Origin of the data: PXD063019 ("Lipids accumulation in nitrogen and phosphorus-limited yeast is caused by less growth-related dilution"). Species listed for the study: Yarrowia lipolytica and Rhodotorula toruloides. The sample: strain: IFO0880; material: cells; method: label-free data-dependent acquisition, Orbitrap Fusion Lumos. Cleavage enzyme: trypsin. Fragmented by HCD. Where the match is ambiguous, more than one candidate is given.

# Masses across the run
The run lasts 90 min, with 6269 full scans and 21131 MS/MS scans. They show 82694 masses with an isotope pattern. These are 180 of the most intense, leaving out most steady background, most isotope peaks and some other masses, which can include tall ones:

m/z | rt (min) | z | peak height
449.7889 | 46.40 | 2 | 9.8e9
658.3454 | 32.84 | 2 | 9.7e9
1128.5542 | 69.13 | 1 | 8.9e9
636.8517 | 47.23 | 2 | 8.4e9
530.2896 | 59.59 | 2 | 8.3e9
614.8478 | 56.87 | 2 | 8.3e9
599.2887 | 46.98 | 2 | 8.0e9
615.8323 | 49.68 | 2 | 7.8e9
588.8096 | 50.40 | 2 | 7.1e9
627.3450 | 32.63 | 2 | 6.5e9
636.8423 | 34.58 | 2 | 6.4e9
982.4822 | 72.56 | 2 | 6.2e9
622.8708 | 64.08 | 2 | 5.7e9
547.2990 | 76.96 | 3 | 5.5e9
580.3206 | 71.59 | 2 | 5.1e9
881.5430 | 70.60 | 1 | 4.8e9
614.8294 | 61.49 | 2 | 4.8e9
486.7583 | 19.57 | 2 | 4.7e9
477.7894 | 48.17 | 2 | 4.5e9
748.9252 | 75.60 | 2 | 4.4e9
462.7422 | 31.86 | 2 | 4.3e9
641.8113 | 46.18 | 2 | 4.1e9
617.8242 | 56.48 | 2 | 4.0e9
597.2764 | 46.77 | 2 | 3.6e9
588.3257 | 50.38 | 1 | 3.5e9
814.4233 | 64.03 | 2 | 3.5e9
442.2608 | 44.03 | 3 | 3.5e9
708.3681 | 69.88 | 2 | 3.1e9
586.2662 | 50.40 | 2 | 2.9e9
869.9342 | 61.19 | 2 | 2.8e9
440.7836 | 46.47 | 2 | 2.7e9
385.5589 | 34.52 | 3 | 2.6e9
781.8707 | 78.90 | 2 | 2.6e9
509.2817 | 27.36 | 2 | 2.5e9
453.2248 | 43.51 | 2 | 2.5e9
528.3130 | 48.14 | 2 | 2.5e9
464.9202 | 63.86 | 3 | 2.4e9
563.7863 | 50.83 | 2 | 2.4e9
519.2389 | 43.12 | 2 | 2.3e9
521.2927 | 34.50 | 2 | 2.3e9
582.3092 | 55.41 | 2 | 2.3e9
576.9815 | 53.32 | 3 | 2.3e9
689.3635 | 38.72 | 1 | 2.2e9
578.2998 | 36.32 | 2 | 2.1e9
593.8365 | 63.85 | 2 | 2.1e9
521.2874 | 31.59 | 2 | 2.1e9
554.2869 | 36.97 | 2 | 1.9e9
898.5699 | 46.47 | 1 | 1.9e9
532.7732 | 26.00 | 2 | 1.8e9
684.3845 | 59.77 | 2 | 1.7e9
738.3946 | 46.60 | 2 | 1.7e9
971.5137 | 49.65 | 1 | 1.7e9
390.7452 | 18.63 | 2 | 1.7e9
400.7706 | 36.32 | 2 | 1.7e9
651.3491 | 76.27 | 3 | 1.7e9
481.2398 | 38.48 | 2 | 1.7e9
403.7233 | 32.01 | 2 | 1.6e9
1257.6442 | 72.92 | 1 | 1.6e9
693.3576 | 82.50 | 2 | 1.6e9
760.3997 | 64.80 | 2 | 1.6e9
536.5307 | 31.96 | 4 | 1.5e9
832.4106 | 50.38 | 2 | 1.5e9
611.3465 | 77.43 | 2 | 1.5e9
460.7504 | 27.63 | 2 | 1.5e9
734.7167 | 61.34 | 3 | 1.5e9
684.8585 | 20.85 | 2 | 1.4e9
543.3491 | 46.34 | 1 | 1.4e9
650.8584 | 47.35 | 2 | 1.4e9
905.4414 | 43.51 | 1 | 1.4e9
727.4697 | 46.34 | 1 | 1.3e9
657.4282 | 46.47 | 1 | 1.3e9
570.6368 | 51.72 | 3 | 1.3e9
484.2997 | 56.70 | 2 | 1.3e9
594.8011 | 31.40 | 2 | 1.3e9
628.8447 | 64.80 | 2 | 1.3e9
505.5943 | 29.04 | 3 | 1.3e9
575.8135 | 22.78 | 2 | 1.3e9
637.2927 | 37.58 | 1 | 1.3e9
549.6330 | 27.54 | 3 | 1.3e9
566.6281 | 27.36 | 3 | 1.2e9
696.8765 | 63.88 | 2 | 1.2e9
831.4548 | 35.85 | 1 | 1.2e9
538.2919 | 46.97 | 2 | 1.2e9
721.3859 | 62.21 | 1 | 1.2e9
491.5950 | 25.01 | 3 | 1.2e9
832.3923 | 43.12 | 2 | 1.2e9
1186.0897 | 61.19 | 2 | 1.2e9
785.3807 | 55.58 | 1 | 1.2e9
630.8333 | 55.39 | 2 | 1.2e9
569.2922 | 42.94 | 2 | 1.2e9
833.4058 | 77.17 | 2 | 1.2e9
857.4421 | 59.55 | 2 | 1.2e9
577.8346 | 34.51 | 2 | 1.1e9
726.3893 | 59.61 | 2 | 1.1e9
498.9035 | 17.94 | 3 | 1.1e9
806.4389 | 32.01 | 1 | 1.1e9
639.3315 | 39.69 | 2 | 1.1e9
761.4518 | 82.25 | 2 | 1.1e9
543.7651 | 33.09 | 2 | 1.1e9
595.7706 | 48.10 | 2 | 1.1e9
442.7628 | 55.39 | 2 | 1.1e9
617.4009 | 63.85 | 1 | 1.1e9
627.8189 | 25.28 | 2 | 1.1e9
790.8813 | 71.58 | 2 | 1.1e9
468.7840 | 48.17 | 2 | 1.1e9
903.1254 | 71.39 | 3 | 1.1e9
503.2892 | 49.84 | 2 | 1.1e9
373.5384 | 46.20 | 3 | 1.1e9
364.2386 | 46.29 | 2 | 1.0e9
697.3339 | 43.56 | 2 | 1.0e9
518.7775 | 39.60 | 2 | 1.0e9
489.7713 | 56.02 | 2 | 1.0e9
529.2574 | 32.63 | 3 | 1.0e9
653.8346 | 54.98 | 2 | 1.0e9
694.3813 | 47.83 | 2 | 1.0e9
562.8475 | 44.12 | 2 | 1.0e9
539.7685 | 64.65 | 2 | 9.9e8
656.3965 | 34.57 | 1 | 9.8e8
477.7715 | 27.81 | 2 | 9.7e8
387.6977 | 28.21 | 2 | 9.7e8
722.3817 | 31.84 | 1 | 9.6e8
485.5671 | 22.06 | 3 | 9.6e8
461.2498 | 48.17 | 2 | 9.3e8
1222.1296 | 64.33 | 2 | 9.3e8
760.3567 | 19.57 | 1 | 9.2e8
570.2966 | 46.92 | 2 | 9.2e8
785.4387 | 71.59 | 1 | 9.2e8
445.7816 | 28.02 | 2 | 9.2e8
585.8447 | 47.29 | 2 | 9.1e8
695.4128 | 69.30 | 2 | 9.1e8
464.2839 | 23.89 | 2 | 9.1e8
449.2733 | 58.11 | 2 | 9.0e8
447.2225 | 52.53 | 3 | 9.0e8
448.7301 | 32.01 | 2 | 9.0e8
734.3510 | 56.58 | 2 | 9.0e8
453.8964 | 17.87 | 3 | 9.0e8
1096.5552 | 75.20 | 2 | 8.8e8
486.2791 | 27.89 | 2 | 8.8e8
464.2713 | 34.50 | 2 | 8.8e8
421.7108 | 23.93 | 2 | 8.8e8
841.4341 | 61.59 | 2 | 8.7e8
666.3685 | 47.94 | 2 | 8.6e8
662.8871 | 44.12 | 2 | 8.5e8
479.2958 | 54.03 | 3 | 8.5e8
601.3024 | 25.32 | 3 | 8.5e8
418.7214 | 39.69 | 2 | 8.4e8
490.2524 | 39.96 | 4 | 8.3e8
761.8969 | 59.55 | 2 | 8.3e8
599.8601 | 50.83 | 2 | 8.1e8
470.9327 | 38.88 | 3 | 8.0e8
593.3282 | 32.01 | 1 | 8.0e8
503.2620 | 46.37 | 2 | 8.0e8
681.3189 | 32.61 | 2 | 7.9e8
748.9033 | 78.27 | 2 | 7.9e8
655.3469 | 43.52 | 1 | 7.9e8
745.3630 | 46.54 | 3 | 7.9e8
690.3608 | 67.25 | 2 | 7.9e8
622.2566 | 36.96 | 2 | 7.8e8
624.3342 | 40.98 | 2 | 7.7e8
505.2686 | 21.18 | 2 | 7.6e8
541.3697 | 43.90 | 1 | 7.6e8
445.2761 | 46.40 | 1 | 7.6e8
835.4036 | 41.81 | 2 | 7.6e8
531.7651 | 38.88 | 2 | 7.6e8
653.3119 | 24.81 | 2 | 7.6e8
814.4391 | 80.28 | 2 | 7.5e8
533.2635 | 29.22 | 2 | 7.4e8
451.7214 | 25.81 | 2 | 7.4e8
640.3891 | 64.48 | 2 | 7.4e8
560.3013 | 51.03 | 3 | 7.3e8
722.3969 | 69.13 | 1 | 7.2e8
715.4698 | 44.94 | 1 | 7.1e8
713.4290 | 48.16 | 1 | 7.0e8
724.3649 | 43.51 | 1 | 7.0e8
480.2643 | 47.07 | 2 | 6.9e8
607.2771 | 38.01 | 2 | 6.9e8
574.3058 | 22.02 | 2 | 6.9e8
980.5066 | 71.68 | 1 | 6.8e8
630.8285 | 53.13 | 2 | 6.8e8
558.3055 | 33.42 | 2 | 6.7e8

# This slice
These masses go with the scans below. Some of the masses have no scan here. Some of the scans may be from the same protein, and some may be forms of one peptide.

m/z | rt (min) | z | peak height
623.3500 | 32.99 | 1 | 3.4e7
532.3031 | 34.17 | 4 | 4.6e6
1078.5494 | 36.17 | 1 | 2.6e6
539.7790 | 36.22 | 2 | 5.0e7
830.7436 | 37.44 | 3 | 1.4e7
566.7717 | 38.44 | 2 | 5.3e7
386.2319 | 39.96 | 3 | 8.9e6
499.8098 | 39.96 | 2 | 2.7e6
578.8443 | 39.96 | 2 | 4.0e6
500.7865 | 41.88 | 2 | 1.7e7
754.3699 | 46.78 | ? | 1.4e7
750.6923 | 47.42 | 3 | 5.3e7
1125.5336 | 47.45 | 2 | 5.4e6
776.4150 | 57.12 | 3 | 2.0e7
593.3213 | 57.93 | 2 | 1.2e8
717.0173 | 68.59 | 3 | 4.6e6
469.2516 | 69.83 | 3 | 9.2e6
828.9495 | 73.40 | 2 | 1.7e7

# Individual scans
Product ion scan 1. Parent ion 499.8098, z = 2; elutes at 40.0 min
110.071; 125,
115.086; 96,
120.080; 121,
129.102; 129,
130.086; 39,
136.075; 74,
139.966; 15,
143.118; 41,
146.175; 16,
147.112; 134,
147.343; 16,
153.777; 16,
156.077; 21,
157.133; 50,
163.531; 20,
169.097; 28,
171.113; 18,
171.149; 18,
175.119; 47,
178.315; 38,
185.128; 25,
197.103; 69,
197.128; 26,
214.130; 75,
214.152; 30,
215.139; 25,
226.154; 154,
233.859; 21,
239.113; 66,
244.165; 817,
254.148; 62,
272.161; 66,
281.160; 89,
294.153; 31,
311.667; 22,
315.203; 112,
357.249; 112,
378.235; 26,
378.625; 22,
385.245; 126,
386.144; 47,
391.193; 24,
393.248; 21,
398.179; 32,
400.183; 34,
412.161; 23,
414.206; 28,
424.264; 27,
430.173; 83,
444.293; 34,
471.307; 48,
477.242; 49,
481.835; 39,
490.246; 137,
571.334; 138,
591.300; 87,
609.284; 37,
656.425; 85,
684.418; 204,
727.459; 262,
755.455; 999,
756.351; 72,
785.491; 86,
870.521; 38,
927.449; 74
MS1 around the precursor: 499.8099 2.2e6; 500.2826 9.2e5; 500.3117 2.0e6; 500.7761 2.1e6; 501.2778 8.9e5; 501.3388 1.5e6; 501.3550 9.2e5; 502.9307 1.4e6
Candidates:
1. GRPIFIAPK (confidence 99%)
Fragment assignments:
  147.11 y1
  244.17 y2
  315.20 y3
  785.49 y7
  393.25 y7 2+
  214.13 b2
  424.26 b4
  571.33 b5
  684.42 b6
  755.46 b7
  378.24 b7 2+
  129.10 y1-H2O
  130.09 y1-NH3
  226.15 y2-H2O
  197.10 b2-NH3
  294.15 b3-NH3
  656.43 a6
  727.46 a7
  157.13 int IA-CO
  169.10 int AP
  185.13 int IA
  120.08 immonium F

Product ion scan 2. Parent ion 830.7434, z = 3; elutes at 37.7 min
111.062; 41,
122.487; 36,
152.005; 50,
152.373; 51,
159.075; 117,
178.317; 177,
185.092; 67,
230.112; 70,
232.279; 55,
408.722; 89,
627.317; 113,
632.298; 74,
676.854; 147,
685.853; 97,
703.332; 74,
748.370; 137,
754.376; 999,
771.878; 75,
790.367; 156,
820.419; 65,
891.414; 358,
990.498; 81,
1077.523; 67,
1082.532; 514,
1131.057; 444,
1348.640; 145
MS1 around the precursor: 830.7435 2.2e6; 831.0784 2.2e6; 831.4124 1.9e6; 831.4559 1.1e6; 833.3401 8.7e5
Candidates:
1. SAAPPSSRPPPPPSSSVTSAADEAAR (confidence 90%)
Fragment assignments:
  632.30 y6
  703.33 y7
  790.37 y8
  891.41 y9
  990.50 y10
  1077.52 y11
  1348.64 y14
  771.88 y16 2+
  1082.53 y22 2+
  1131.06 y23 2+
  159.08 b2
  230.11 b3
  754.38 b8
  185.09 int PS

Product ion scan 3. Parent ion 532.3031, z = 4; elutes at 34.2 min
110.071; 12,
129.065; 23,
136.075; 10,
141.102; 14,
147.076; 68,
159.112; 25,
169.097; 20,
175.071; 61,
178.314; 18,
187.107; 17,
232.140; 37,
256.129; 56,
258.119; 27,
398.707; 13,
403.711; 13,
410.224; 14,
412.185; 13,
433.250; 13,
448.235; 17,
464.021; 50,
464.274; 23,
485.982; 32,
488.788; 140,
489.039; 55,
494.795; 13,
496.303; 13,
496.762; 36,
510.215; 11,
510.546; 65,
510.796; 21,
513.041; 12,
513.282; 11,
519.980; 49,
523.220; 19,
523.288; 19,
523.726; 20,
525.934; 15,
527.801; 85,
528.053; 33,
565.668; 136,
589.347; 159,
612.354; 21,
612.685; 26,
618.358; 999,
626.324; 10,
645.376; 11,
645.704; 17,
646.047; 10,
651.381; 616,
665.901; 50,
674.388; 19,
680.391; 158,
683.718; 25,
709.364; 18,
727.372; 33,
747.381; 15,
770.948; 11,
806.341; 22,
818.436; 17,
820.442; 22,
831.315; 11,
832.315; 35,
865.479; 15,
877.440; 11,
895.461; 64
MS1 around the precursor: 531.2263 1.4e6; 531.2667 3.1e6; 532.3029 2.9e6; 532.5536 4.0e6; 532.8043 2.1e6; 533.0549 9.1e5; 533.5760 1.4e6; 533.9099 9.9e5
Candidates:
1. SSVSAHARPVIRPPTQAVPR (confidence 90%)
Fragment assignments:
  433.25 y8 2+
  665.90 y12 2+
  496.30 y13 3+
  519.98 y14 3+
  565.67 y15 3+
  589.35 y16 3+
  618.36 y17 3+
  464.02 y17 4+
  651.38 y18 3+
  488.79 y18 4+
  680.39 y19 3+
  510.55 y19 4+
  175.07 b2
  398.71 b8 2+
  496.76 b10 2+
  256.13 b3-H2O
  147.08 a2
  527.80 precursor-H2O 4+
  159.11 int SV-CO
  169.10 int SV-H2O
  187.11 int SV
  110.07 immonium H
  464.27 y17 4+ iso1
  489.04 y18 4+ iso1
  510.80 y19 4+ iso1
  528.05 precursor-H2O 4+ iso1

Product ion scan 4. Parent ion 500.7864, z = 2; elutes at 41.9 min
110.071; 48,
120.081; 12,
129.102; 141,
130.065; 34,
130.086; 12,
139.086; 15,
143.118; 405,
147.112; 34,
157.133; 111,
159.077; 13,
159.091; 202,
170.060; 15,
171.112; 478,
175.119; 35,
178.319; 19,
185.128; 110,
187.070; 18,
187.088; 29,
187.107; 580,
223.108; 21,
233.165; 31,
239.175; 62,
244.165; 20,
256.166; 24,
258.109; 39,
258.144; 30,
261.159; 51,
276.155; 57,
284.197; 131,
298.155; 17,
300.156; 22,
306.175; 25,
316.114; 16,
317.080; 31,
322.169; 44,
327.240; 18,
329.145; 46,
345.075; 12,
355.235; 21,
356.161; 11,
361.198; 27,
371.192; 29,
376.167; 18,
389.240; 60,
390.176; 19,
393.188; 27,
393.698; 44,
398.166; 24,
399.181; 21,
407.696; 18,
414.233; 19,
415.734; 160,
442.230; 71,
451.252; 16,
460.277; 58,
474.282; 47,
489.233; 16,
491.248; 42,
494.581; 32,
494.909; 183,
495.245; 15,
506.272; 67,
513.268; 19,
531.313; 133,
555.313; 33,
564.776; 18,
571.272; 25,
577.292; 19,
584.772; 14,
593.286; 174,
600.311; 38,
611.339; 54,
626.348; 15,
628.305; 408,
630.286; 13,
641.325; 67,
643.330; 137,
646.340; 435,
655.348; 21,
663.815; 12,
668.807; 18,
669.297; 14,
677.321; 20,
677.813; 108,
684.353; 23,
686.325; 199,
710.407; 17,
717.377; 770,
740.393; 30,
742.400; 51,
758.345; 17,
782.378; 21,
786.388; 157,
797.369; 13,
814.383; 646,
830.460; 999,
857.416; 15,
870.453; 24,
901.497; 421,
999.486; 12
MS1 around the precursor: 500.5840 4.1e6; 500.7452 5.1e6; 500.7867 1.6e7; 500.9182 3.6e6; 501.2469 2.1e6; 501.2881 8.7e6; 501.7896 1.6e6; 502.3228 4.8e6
Candidates:
1. VALADAAIEK (confidence 99%)
Fragment assignments:
  147.11 y1
  276.16 y2
  389.24 y3
  460.28 y4
  531.31 y5
  646.34 y6
  717.38 y7
  830.46 y8
  415.73 y8 2+
  901.50 y9
  451.25 y9 2+
  171.11 b2
  284.20 b3
  355.24 b4
  129.10 y1-H2O
  130.09 y1-NH3
  258.14 y2-H2O
  143.12 a2
  327.24 a4
  157.13 int AL-CO
  159.08 int AD-CO
  185.13 int AL
  187.07 int AD
  256.17 int ALA
  258.11 int ADA
  300.16 int LAD
  329.15 int ADAA
  371.19 int ALAD

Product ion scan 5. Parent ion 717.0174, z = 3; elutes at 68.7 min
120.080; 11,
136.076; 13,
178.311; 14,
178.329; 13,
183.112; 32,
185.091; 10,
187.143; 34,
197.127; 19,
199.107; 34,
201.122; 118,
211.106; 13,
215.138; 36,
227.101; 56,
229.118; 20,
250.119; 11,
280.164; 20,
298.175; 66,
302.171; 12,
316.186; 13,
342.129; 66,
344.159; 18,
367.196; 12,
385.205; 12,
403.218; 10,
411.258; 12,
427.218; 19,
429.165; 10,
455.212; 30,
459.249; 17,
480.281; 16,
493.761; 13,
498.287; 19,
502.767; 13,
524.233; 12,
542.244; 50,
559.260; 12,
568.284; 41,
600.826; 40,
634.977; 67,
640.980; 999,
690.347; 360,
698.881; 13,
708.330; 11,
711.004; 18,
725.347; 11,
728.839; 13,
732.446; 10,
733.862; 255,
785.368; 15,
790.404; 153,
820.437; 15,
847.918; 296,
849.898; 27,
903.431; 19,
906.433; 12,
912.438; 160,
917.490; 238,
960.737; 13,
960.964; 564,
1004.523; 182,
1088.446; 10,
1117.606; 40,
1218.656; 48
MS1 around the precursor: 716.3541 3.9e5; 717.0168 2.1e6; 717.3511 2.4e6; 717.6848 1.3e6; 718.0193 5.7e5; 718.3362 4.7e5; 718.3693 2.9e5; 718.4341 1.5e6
Candidates:
1. EVPEDLSPFPRPPEGC[Nethylmaleimide]VR (confidence 99%)
Fragment assignments:
  559.26 y4
  568.28 y9 2+
  690.35 y11 2+
  733.86 y12 2+
  790.40 y13 2+
  847.92 y14 2+
  912.44 y15 2+
  960.96 y16 2+
  640.98 y16 3+
  229.12 b2
  455.21 b4
  725.35 y12-NH3 2+
  903.43 y15-H2O 2+
  211.11 b2-H2O
  201.12 a2
  298.18 a3
  427.22 a4
  185.09 int SP
  197.13 int VP
  199.11 int PE-CO
  227.10 int PE
  342.13 int PED
  542.24 int PEDLS
  120.08 immonium F

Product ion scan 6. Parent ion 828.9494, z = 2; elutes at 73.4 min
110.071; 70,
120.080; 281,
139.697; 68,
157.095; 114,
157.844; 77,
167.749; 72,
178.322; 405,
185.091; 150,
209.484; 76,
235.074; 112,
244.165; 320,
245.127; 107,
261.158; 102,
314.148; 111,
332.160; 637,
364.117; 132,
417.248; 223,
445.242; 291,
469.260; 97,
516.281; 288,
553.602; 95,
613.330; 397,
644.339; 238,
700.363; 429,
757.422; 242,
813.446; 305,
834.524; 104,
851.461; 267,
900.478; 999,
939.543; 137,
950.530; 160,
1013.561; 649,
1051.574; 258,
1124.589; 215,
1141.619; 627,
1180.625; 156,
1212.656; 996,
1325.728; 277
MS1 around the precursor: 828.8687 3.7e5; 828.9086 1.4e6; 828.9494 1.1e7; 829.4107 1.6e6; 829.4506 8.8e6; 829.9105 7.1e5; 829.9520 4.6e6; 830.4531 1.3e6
Candidates:
1. SPFLAQLSLSPNSAPK (confidence 99%)
Fragment assignments:
  244.17 y2
  613.33 y6
  700.36 y7
  813.45 y8
  900.48 y9
  1013.56 y10
  1212.66 y12
  1325.73 y13
  185.09 b2
  332.16 b3
  445.24 b4
  516.28 b5
  644.34 b6
  757.42 b7
  1141.62 b11
  314.15 b3-H2O
  1124.59 b11-NH3
  157.10 a2
  417.25 a4
  245.13 int PF
  261.16 int FL
  120.08 immonium F
Probably co-isolated: M[Oxidation]SELETVTYADILR [z=2] - b2 235.07, b3 364.12, y7 851.46, y8 950.53, y9 1051.57, y10 1180.63

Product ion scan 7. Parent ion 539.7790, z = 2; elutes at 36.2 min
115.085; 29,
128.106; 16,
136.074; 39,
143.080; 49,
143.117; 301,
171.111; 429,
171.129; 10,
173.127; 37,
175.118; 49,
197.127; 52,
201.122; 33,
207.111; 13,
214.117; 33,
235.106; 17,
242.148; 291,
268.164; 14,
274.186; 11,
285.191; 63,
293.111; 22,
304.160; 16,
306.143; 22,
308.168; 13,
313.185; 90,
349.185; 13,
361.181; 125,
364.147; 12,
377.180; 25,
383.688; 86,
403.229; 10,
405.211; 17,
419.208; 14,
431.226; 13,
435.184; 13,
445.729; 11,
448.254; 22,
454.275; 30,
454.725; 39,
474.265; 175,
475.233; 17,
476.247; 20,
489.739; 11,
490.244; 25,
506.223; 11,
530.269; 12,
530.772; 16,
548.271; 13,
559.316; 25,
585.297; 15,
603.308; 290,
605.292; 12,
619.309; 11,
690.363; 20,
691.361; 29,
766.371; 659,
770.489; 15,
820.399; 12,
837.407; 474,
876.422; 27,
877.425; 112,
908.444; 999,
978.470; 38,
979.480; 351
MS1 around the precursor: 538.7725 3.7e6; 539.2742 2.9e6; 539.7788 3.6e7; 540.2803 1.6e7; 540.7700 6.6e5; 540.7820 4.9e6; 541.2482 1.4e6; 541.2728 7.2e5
Candidates:
1. VAAAYELGER (confidence 99%)
Fragment assignments:
  175.12 y1
  304.16 y2
  361.18 y3
  474.27 y4
  603.31 y5
  766.37 y6
  383.69 y6 2+
  837.41 y7
  419.21 y7 2+
  908.44 y8
  454.73 y8 2+
  979.48 y9
  490.24 y9 2+
  171.11 b2
  242.15 b3
  313.19 b4
  476.25 b5
  605.29 b6
  585.30 y5-H2O
  143.12 a2
  285.19 a4
  448.25 a5
  530.77 precursor-H2O 2+
  115.09 int AA-CO
  143.08 int AA
  207.11 int AY-CO
  214.12 int AAA
  235.11 int AY
  293.11 int YE
  306.14 int AAY
  364.15 int AYE
  377.18 int AAAY
  435.18 int AAYE
  136.07 immonium Y

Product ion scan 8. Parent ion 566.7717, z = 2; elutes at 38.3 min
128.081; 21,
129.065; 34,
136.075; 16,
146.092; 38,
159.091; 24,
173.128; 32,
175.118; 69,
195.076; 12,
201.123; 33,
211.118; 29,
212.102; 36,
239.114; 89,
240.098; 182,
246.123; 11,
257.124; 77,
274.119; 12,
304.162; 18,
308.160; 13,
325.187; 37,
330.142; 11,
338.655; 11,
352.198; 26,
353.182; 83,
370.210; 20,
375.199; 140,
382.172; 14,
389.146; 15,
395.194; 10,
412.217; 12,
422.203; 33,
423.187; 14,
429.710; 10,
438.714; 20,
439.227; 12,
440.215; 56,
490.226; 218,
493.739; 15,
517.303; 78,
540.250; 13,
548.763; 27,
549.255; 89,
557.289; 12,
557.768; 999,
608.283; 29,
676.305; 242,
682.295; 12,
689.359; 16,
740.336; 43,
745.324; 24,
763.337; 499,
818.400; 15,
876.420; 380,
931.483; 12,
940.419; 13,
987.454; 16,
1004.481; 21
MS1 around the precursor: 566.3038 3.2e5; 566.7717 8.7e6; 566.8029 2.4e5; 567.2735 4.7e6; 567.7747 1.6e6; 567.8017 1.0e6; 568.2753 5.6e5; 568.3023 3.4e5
Candidates:
1. QQLSWDAER (confidence 99%)
Fragment assignments:
  175.12 y1
  304.16 y2
  375.20 y3
  490.23 y4
  676.31 y5
  338.66 y5 2+
  763.34 y6
  382.17 y6 2+
  876.42 y7
  438.71 y7 2+
  1004.48 y8
  257.12 b2
  370.21 b3
  330.14 y5-NH3 2+
  745.32 y6-H2O
  429.71 y7-H2O 2+
  987.45 y8-NH3
  493.74 y8-H2O 2+
  239.11 b2-H2O
  240.10 b2-NH3
  352.20 b3-H2O
  353.18 b3-NH3
  439.23 b4-H2O
  440.22 b4-NH3
  740.34 b6-H2O
  940.42 b8-H2O
  557.77 precursor-H2O 2+
  173.13 int LS-CO
  201.12 int LS
  246.12 int SW-CO
  274.12 int SW
  389.15 int SWD
  159.09 immonium W

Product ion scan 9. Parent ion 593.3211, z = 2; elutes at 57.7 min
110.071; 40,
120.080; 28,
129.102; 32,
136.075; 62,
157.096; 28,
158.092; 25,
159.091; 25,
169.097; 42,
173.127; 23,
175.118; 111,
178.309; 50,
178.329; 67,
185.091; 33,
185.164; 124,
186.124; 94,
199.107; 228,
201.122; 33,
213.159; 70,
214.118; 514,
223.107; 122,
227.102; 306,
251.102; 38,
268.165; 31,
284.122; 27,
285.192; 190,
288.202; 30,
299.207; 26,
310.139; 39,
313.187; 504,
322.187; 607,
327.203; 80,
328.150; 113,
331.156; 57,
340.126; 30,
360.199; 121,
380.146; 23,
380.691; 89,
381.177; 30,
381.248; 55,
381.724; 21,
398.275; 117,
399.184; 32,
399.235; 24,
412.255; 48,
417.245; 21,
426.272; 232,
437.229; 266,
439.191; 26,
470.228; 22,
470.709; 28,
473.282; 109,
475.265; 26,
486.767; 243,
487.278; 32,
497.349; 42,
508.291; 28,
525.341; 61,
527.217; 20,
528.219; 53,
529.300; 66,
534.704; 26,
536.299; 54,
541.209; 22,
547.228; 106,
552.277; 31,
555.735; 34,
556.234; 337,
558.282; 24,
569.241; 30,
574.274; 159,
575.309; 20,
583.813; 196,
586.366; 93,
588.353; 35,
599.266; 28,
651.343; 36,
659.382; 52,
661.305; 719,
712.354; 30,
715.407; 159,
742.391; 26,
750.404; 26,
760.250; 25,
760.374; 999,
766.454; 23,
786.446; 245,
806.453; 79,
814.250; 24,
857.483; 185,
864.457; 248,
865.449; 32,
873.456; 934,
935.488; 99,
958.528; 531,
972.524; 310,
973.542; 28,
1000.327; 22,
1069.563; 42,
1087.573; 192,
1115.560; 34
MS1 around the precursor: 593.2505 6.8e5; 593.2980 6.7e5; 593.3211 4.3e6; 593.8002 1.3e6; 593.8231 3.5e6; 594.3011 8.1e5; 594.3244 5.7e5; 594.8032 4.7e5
Candidates: unidentified
Part of the spectrum fits: SYEFALNVSR [z=2] - y1 175.12, b2 251.10, b3 380.15, y4 475.27, b4 527.22, y6 659.38, y7 806.45

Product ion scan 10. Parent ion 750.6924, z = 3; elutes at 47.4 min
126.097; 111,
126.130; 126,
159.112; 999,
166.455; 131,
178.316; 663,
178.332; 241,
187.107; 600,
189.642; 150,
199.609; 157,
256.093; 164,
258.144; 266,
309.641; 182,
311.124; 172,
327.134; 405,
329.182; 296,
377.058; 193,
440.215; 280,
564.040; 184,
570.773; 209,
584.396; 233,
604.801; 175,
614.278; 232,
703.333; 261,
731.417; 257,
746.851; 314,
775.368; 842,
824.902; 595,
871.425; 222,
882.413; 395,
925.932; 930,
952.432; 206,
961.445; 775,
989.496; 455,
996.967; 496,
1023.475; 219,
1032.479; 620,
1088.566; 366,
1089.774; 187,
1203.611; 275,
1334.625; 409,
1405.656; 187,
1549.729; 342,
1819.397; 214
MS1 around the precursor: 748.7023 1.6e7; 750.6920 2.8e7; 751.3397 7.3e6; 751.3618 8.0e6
Candidates:
1. SVAAASDVGSAMDVEEGATAAGRK (confidence 99%)
Fragment assignments:
  731.42 y8
  989.50 y10
  1088.57 y11
  1203.61 y12
  1334.63 y13
  1405.66 y14
  703.33 y14 2+
  746.85 y15 2+
  1549.73 y16
  775.37 y16 2+
  824.90 y17 2+
  882.41 y18 2+
  925.93 y19 2+
  961.45 y20 2+
  996.97 y21 2+
  1032.48 y22 2+
  187.11 b2
  258.14 b3
  329.18 b4
  952.43 y20-H2O 2+
  1023.48 y22-H2O 2+
  159.11 a2

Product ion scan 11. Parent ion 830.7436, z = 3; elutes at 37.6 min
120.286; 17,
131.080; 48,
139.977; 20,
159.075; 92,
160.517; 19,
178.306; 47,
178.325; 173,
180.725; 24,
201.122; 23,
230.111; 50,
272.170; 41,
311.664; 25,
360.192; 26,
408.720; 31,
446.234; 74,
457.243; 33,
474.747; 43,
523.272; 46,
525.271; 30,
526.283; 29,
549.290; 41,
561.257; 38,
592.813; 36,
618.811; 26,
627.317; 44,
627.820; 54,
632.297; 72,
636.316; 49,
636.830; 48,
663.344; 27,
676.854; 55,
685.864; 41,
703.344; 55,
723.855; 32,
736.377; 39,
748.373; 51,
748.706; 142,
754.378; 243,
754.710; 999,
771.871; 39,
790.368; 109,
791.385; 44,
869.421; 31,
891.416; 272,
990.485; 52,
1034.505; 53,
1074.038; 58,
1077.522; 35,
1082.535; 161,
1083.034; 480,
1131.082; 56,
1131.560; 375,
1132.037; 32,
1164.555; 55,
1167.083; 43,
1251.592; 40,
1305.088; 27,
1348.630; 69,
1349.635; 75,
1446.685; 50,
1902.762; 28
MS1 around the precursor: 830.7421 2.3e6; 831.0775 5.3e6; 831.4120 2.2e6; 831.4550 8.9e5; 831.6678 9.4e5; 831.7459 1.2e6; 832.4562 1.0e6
Same precursor as scan 2 and at about the same time. The peaks in common include scan 2's y8, y9, y10, y11, y14, y16 2+, y22 2+ and y23 2+.
Candidates:
1. SAAPPSSRPPPPPSSSVTSAADEAAR (confidence 99%)
Fragment assignments:
  446.23 y4
  561.26 y5
  632.30 y6
  703.34 y7
  790.37 y8
  891.42 y9
  990.49 y10
  1077.52 y11
  1164.56 y12
  1251.59 y13
  1348.63 y14
  771.87 y16 2+
  1082.54 y22 2+
  1131.08 y23 2+
  159.08 b2
  230.11 b3
  754.38 b8
  474.75 b10 2+
  523.27 b11 2+
  1074.04 y22-NH3 2+
  736.38 b8-H2O
  131.08 a2
  1349.64 y14 iso1

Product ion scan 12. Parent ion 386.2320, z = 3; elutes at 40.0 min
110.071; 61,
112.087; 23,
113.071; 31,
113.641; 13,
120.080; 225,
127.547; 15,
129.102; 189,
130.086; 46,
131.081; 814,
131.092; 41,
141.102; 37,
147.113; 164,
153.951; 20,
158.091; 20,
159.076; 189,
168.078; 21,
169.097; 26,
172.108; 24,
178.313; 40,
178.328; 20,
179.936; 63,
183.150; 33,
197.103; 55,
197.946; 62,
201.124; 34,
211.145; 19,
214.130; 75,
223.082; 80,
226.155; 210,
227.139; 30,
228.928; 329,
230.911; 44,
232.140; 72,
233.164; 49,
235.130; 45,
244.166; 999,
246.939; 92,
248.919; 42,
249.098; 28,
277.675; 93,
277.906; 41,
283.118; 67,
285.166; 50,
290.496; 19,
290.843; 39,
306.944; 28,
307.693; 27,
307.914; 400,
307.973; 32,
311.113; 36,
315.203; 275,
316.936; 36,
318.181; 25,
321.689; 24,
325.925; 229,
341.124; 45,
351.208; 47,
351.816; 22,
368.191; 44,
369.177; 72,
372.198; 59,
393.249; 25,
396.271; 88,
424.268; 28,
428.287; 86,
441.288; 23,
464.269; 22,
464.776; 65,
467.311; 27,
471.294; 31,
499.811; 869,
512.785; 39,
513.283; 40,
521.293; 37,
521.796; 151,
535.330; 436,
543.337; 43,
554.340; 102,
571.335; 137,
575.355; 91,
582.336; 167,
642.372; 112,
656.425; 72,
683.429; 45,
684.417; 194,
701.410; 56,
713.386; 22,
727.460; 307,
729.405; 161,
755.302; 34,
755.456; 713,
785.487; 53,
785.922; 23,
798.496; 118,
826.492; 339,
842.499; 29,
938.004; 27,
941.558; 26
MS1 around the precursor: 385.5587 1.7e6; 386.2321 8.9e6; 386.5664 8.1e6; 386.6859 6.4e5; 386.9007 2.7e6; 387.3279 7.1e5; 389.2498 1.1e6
Against scan 1, the neutral mass is about 158.07 Da heavier. The two peak together, so the shorter may have broken off the longer in the ion source. Shared peaks include scan 1's y1, y2, y3, y7 and y7 2+. Shifted by that mass: that scan's b2 to 372.20 (b4 here), b4 to 582.34 (b6 here), b5 to 729.41 (b7 here).
Candidates:
1. SAGRPIFIAPK (confidence 99%)
Fragment assignments:
  147.11 y1
  244.17 y2
  315.20 y3
  428.29 y4
  575.36 y5
  785.49 y7
  393.25 y7 2+
  499.81 y9 2+
  535.33 y10 2+
  159.08 b2
  372.20 b4
  235.13 b5 2+
  582.34 b6
  729.41 b7
  129.10 y1-H2O
  130.09 y1-NH3
  226.16 y2-H2O
  227.14 y2-NH3
  131.08 a2
  554.34 a6
  701.41 a7
  141.10 int AP-CO
  169.10 int AP
  183.15 int PI-CO
  211.15 int PI
  214.13 int GR
  285.17 int AGR
  424.27 int GRPI
  471.29 int PIFI
  112.09 immonium R-NH3
  120.08 immonium F

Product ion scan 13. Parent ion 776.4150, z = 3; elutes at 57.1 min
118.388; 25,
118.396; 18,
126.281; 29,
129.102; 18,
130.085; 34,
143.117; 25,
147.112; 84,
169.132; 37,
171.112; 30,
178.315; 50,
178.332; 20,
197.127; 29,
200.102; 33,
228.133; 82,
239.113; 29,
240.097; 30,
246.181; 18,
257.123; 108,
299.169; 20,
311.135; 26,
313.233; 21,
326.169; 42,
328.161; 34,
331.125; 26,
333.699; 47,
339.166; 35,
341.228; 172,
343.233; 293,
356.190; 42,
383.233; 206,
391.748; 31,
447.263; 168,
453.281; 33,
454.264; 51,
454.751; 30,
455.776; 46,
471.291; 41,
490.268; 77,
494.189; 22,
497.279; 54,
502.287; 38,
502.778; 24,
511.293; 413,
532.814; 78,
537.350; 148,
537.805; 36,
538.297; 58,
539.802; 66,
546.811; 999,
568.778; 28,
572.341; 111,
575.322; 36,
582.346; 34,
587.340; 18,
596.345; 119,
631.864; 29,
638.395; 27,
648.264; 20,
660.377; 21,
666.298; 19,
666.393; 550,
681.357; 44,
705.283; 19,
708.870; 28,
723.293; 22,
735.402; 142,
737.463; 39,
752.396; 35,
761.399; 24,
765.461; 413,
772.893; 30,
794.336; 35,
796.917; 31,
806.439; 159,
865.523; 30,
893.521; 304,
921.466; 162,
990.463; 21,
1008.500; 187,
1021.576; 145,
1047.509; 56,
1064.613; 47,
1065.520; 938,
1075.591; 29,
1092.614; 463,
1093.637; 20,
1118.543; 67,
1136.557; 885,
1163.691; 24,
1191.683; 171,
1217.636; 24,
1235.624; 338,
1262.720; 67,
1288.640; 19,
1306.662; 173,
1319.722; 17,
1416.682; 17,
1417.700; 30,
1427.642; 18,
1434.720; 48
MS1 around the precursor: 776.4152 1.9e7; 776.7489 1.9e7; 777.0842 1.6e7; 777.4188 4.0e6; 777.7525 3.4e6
Candidates:
1. RALPVEVQQAVAGSDAYTQPVK (confidence 99%)
Fragment assignments:
  147.11 y1
  246.18 y2
  343.23 y3
  471.29 y4
  572.34 y5
  735.40 y6
  806.44 y7
  921.47 y8
  1008.50 y9
  1065.52 y10
  1136.56 y11
  568.78 y11 2+
  1235.62 y12
  1306.66 y13
  1434.72 y14
  341.23 b3
  537.35 b5
  666.39 b6
  333.70 b6 2+
  765.46 b7
  383.23 b7 2+
  893.52 b8
  447.26 b8 2+
  1021.58 b9
  511.29 b9 2+
  1092.61 b10
  546.81 b10 2+
  1191.68 b11
  596.35 b11 2+
  1262.72 b12
  631.86 b12 2+
  660.38 b13 2+
  761.40 b15 2+
  796.92 b16 2+
  129.10 y1-H2O
  130.09 y1-NH3
  453.28 y4-H2O
  454.26 y4-NH3
  1047.51 y10-H2O
  1118.54 y11-H2O
  1288.64 y13-H2O
  1417.70 y14-NH3
  772.89 y15-H2O 2+
  502.29 b9-H2O 2+
  502.78 b9-NH3 2+
  1075.59 b10-NH3
  537.81 b10-H2O 2+
  538.30 b10-NH3 2+
  587.34 b11-H2O 2+
  752.40 b15-H2O 2+
  313.23 a3
  638.40 a6
  737.46 a7
  865.52 a8
  1064.61 a10
  1163.69 a11
  143.12 int AV-CO
  169.13 int PV-CO
  171.11 int AV
  197.13 int PV
  200.10 int QA
  228.13 int VQ
  257.12 int QQ
  299.17 int QAV
  326.17 int PVE
  328.16 int QQA
  331.13 int AGSD
  356.19 int VQQ
  681.36 int PVEVQQ

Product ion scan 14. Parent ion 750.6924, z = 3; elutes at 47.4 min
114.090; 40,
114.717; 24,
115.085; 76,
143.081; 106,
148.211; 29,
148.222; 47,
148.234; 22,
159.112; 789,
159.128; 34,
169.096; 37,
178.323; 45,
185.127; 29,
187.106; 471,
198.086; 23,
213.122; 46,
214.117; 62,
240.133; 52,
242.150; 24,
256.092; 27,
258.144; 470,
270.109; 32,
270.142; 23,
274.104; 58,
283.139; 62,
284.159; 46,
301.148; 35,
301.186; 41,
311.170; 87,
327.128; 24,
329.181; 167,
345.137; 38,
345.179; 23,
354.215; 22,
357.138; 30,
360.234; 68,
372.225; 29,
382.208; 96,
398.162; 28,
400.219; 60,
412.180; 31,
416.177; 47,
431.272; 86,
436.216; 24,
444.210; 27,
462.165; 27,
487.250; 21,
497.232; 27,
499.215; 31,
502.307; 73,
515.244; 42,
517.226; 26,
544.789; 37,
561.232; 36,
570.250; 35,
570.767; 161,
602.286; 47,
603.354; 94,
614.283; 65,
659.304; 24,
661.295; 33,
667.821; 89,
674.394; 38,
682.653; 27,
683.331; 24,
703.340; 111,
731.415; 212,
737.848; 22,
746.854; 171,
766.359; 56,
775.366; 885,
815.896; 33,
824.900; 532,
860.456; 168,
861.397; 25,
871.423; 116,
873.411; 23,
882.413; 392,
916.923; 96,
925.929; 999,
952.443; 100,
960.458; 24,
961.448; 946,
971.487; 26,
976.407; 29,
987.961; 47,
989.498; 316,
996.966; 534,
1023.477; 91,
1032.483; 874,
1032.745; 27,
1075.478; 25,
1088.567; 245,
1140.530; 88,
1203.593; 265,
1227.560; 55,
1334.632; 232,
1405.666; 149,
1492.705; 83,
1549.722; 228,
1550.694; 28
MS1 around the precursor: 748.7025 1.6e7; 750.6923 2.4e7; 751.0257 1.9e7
Same precursor as scan 10 and at about the same time. The peaks in common include scan 10's y16, y16 2+, y17 2+, y18 2+, y19 2+, y20 2+, y21 2+ and y22 2+.
Candidates:
1. SVAAASDVGSAMDVEEGATAAGRK (confidence 99%)
Fragment assignments:
  360.23 y3
  431.27 y4
  502.31 y5
  603.35 y6
  674.39 y7
  731.42 y8
  860.46 y9
  989.50 y10
  1088.57 y11
  544.79 y11 2+
  1203.59 y12
  1334.63 y13
  667.82 y13 2+
  1405.67 y14
  703.34 y14 2+
  1492.71 y15
  746.85 y15 2+
  1549.72 y16
  775.37 y16 2+
  824.90 y17 2+
  882.41 y18 2+
  925.93 y19 2+
  961.45 y20 2+
  996.97 y21 2+
  1032.48 y22 2+
  187.11 b2
  258.14 b3
  329.18 b4
  400.22 b5
  487.25 b6
  971.49 y10-H2O
  659.30 y13-NH3 2+
  737.85 y15-H2O 2+
  766.36 y16-H2O 2+
  815.90 y17-H2O 2+
  873.41 y18-H2O 2+
  916.92 y19-H2O 2+
  952.44 y20-H2O 2+
  987.96 y21-H2O 2+
  1023.48 y22-H2O 2+
  169.10 b2-H2O
  240.13 b3-H2O
  311.17 b4-H2O
  382.21 b5-H2O
  683.33 b8-H2O
  159.11 a2
  301.19 a4
  372.23 a5
  115.09 int AA-CO
  143.08 int AA
  214.12 int AAA
  242.15 int VAA
  256.09 int ASD-H2O
  274.10 int ASD
  301.15 int AAAS
  345.14 int AASD

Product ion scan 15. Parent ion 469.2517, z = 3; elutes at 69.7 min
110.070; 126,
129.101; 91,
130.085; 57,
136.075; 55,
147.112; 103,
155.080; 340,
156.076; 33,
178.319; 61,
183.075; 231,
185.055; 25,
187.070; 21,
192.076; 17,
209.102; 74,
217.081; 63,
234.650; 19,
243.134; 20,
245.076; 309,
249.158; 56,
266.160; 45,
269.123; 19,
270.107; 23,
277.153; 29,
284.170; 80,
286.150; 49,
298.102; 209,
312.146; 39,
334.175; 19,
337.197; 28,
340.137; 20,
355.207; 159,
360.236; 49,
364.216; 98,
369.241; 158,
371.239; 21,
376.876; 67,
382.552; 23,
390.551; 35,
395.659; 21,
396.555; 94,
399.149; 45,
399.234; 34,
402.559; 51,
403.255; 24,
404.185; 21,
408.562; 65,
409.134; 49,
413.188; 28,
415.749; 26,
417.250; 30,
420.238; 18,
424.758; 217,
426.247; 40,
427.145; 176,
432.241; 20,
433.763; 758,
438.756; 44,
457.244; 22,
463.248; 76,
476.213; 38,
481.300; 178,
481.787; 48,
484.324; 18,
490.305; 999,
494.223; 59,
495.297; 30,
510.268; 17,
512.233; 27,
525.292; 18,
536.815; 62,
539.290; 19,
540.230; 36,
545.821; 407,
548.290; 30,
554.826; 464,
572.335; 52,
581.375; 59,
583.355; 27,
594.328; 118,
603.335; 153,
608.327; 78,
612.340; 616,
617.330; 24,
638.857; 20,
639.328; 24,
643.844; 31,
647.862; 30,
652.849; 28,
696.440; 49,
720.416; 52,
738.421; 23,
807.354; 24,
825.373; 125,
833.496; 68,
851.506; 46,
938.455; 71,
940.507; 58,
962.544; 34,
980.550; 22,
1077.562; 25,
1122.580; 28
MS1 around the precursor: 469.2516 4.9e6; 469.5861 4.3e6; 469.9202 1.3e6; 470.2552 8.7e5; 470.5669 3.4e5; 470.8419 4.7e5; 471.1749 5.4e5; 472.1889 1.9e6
Candidates:
1. [Gln->pyro-Glu]-QADEIERILAHK (confidence 99%)
Fragment assignments:
  147.11 y1
  284.17 y2
  355.21 y3
  234.65 y4 2+
  581.38 y5
  369.24 y6 2+
  433.76 y7 2+
  490.31 y8 2+
  554.83 y9 2+
  612.34 y10 2+
  408.56 y10 3+
  647.86 y11 2+
  432.24 y11 3+
  183.08 b2
  298.10 b3
  427.15 b4
  540.23 b5
  825.37 b7
  413.19 b7 2+
  938.46 b8
  1122.58 b10
  129.10 y1-H2O
  130.09 y1-NH3
  266.16 y2-H2O
  337.20 y3-H2O
  424.76 y7-H2O 2+
  481.30 y8-H2O 2+
  481.79 y8-NH3 2+
  545.82 y9-H2O 2+
  603.34 y10-H2O 2+
  638.86 y11-H2O 2+
  409.13 b4-H2O
  807.35 b7-H2O
  404.19 b7-H2O 2+
  155.08 a2
  270.11 a3
  399.15 a4
  512.23 a5
  463.25 precursor-H2O 3+
  187.07 int AD
  209.10 int AH
  217.08 int DE-CO
  243.13 int EI
  245.08 int DE
  286.15 int ER
  399.23 int IER
  110.07 immonium H

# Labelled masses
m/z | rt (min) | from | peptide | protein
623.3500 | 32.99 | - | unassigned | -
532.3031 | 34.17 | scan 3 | SSVSAHARPVIRPPTQAVPR | ornithine decarboxylase (A0A061BDG6)
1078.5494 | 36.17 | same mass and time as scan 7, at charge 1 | VAAAYELGER | Methyltransferase type 11 (A0A2T0A711)
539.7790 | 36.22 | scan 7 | VAAAYELGER | Methyltransferase type 11 (A0A2T0A711)
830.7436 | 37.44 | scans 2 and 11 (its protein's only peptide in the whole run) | SAAPPSSRPPPPPSSSVTSAADEAAR | Pre-mRNA splicing factor-domain containing protein (A0A2T0ABP1) (rests on one peptide)
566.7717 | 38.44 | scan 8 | QQLSWDAER | Methyltransferase type 11 (A0A2T0A711)
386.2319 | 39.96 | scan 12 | SAGRPIFIAPK | BY PROTMAP: gi|342321065|gb|EGU13003.1| Proteophosphoglycan ppg4 [Rhodotorula glutinis ATCC 204091] (A0A0K3CJ11)
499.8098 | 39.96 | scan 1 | GRPIFIAPK | BY PROTMAP: gi|342321065|gb|EGU13003.1| Proteophosphoglycan ppg4 [Rhodotorula glutinis ATCC 204091] (A0A0K3CJ11)
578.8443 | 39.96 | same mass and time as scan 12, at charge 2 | SAGRPIFIAPK | BY PROTMAP: gi|342321065|gb|EGU13003.1| Proteophosphoglycan ppg4 [Rhodotorula glutinis ATCC 204091] (A0A0K3CJ11)
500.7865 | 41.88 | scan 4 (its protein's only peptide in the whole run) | VALADAAIEK | RHTO0S28e00628g1_1 (A0A061BJH9) (rests on one peptide)
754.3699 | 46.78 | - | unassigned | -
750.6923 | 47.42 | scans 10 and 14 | SVAAASDVGSAMDVEEGATAAGRK | Methyltransferase type 11 (A0A2T0A711)
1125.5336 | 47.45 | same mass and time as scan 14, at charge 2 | SVAAASDVGSAMDVEEGATAAGRK | Methyltransferase type 11 (A0A2T0A711)
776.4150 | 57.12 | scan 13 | RALPVEVQQAVAGSDAYTQPVK | Methyltransferase type 11 (A0A2T0A711)
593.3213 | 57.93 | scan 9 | unassigned | -
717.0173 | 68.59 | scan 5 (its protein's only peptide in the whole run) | EVPEDLSPFPRPPEGC[Nethylmaleimide]VR | DNA-(apurinic or apyrimidinic site) endonuclease (A0A2T0A737) (rests on one peptide)
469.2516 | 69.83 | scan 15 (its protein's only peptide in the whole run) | [Gln->pyro-Glu]-QADEIERILAHK | Actin-related protein 2/3 complex subunit 4 (A0A0K3CB14) (rests on one peptide)
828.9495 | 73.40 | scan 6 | SPFLAQLSLSPNSAPK | ornithine decarboxylase (A0A061BDG6)

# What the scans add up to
- Scans 1 and 12: 2 peptides of BY PROTMAP: gi|342321065|gb|EGU13003.1| Proteophosphoglycan ppg4 [Rhodotorula glutinis ATCC 204091] (FGENESH: predicted gene_5.587, A0A0K3CJ11). These scans cover residues 978-988 of its 2510 residues.
- Scans 3 and 6: 2 peptides of ornithine decarboxylase (RHTO0S_14e03378g, A0A061BDG6). These scans cover residues 34-49 and 67-86 of its 528 residues.
- Scans 7, 8, 10, 13 and 14: 4 peptides of Methyltransferase type 11 (AAT19DRAFT_15273, A0A2T0A711). These scans cover residues 69-92, 110-131, 633-641 and 873-882 of its 1344 residues.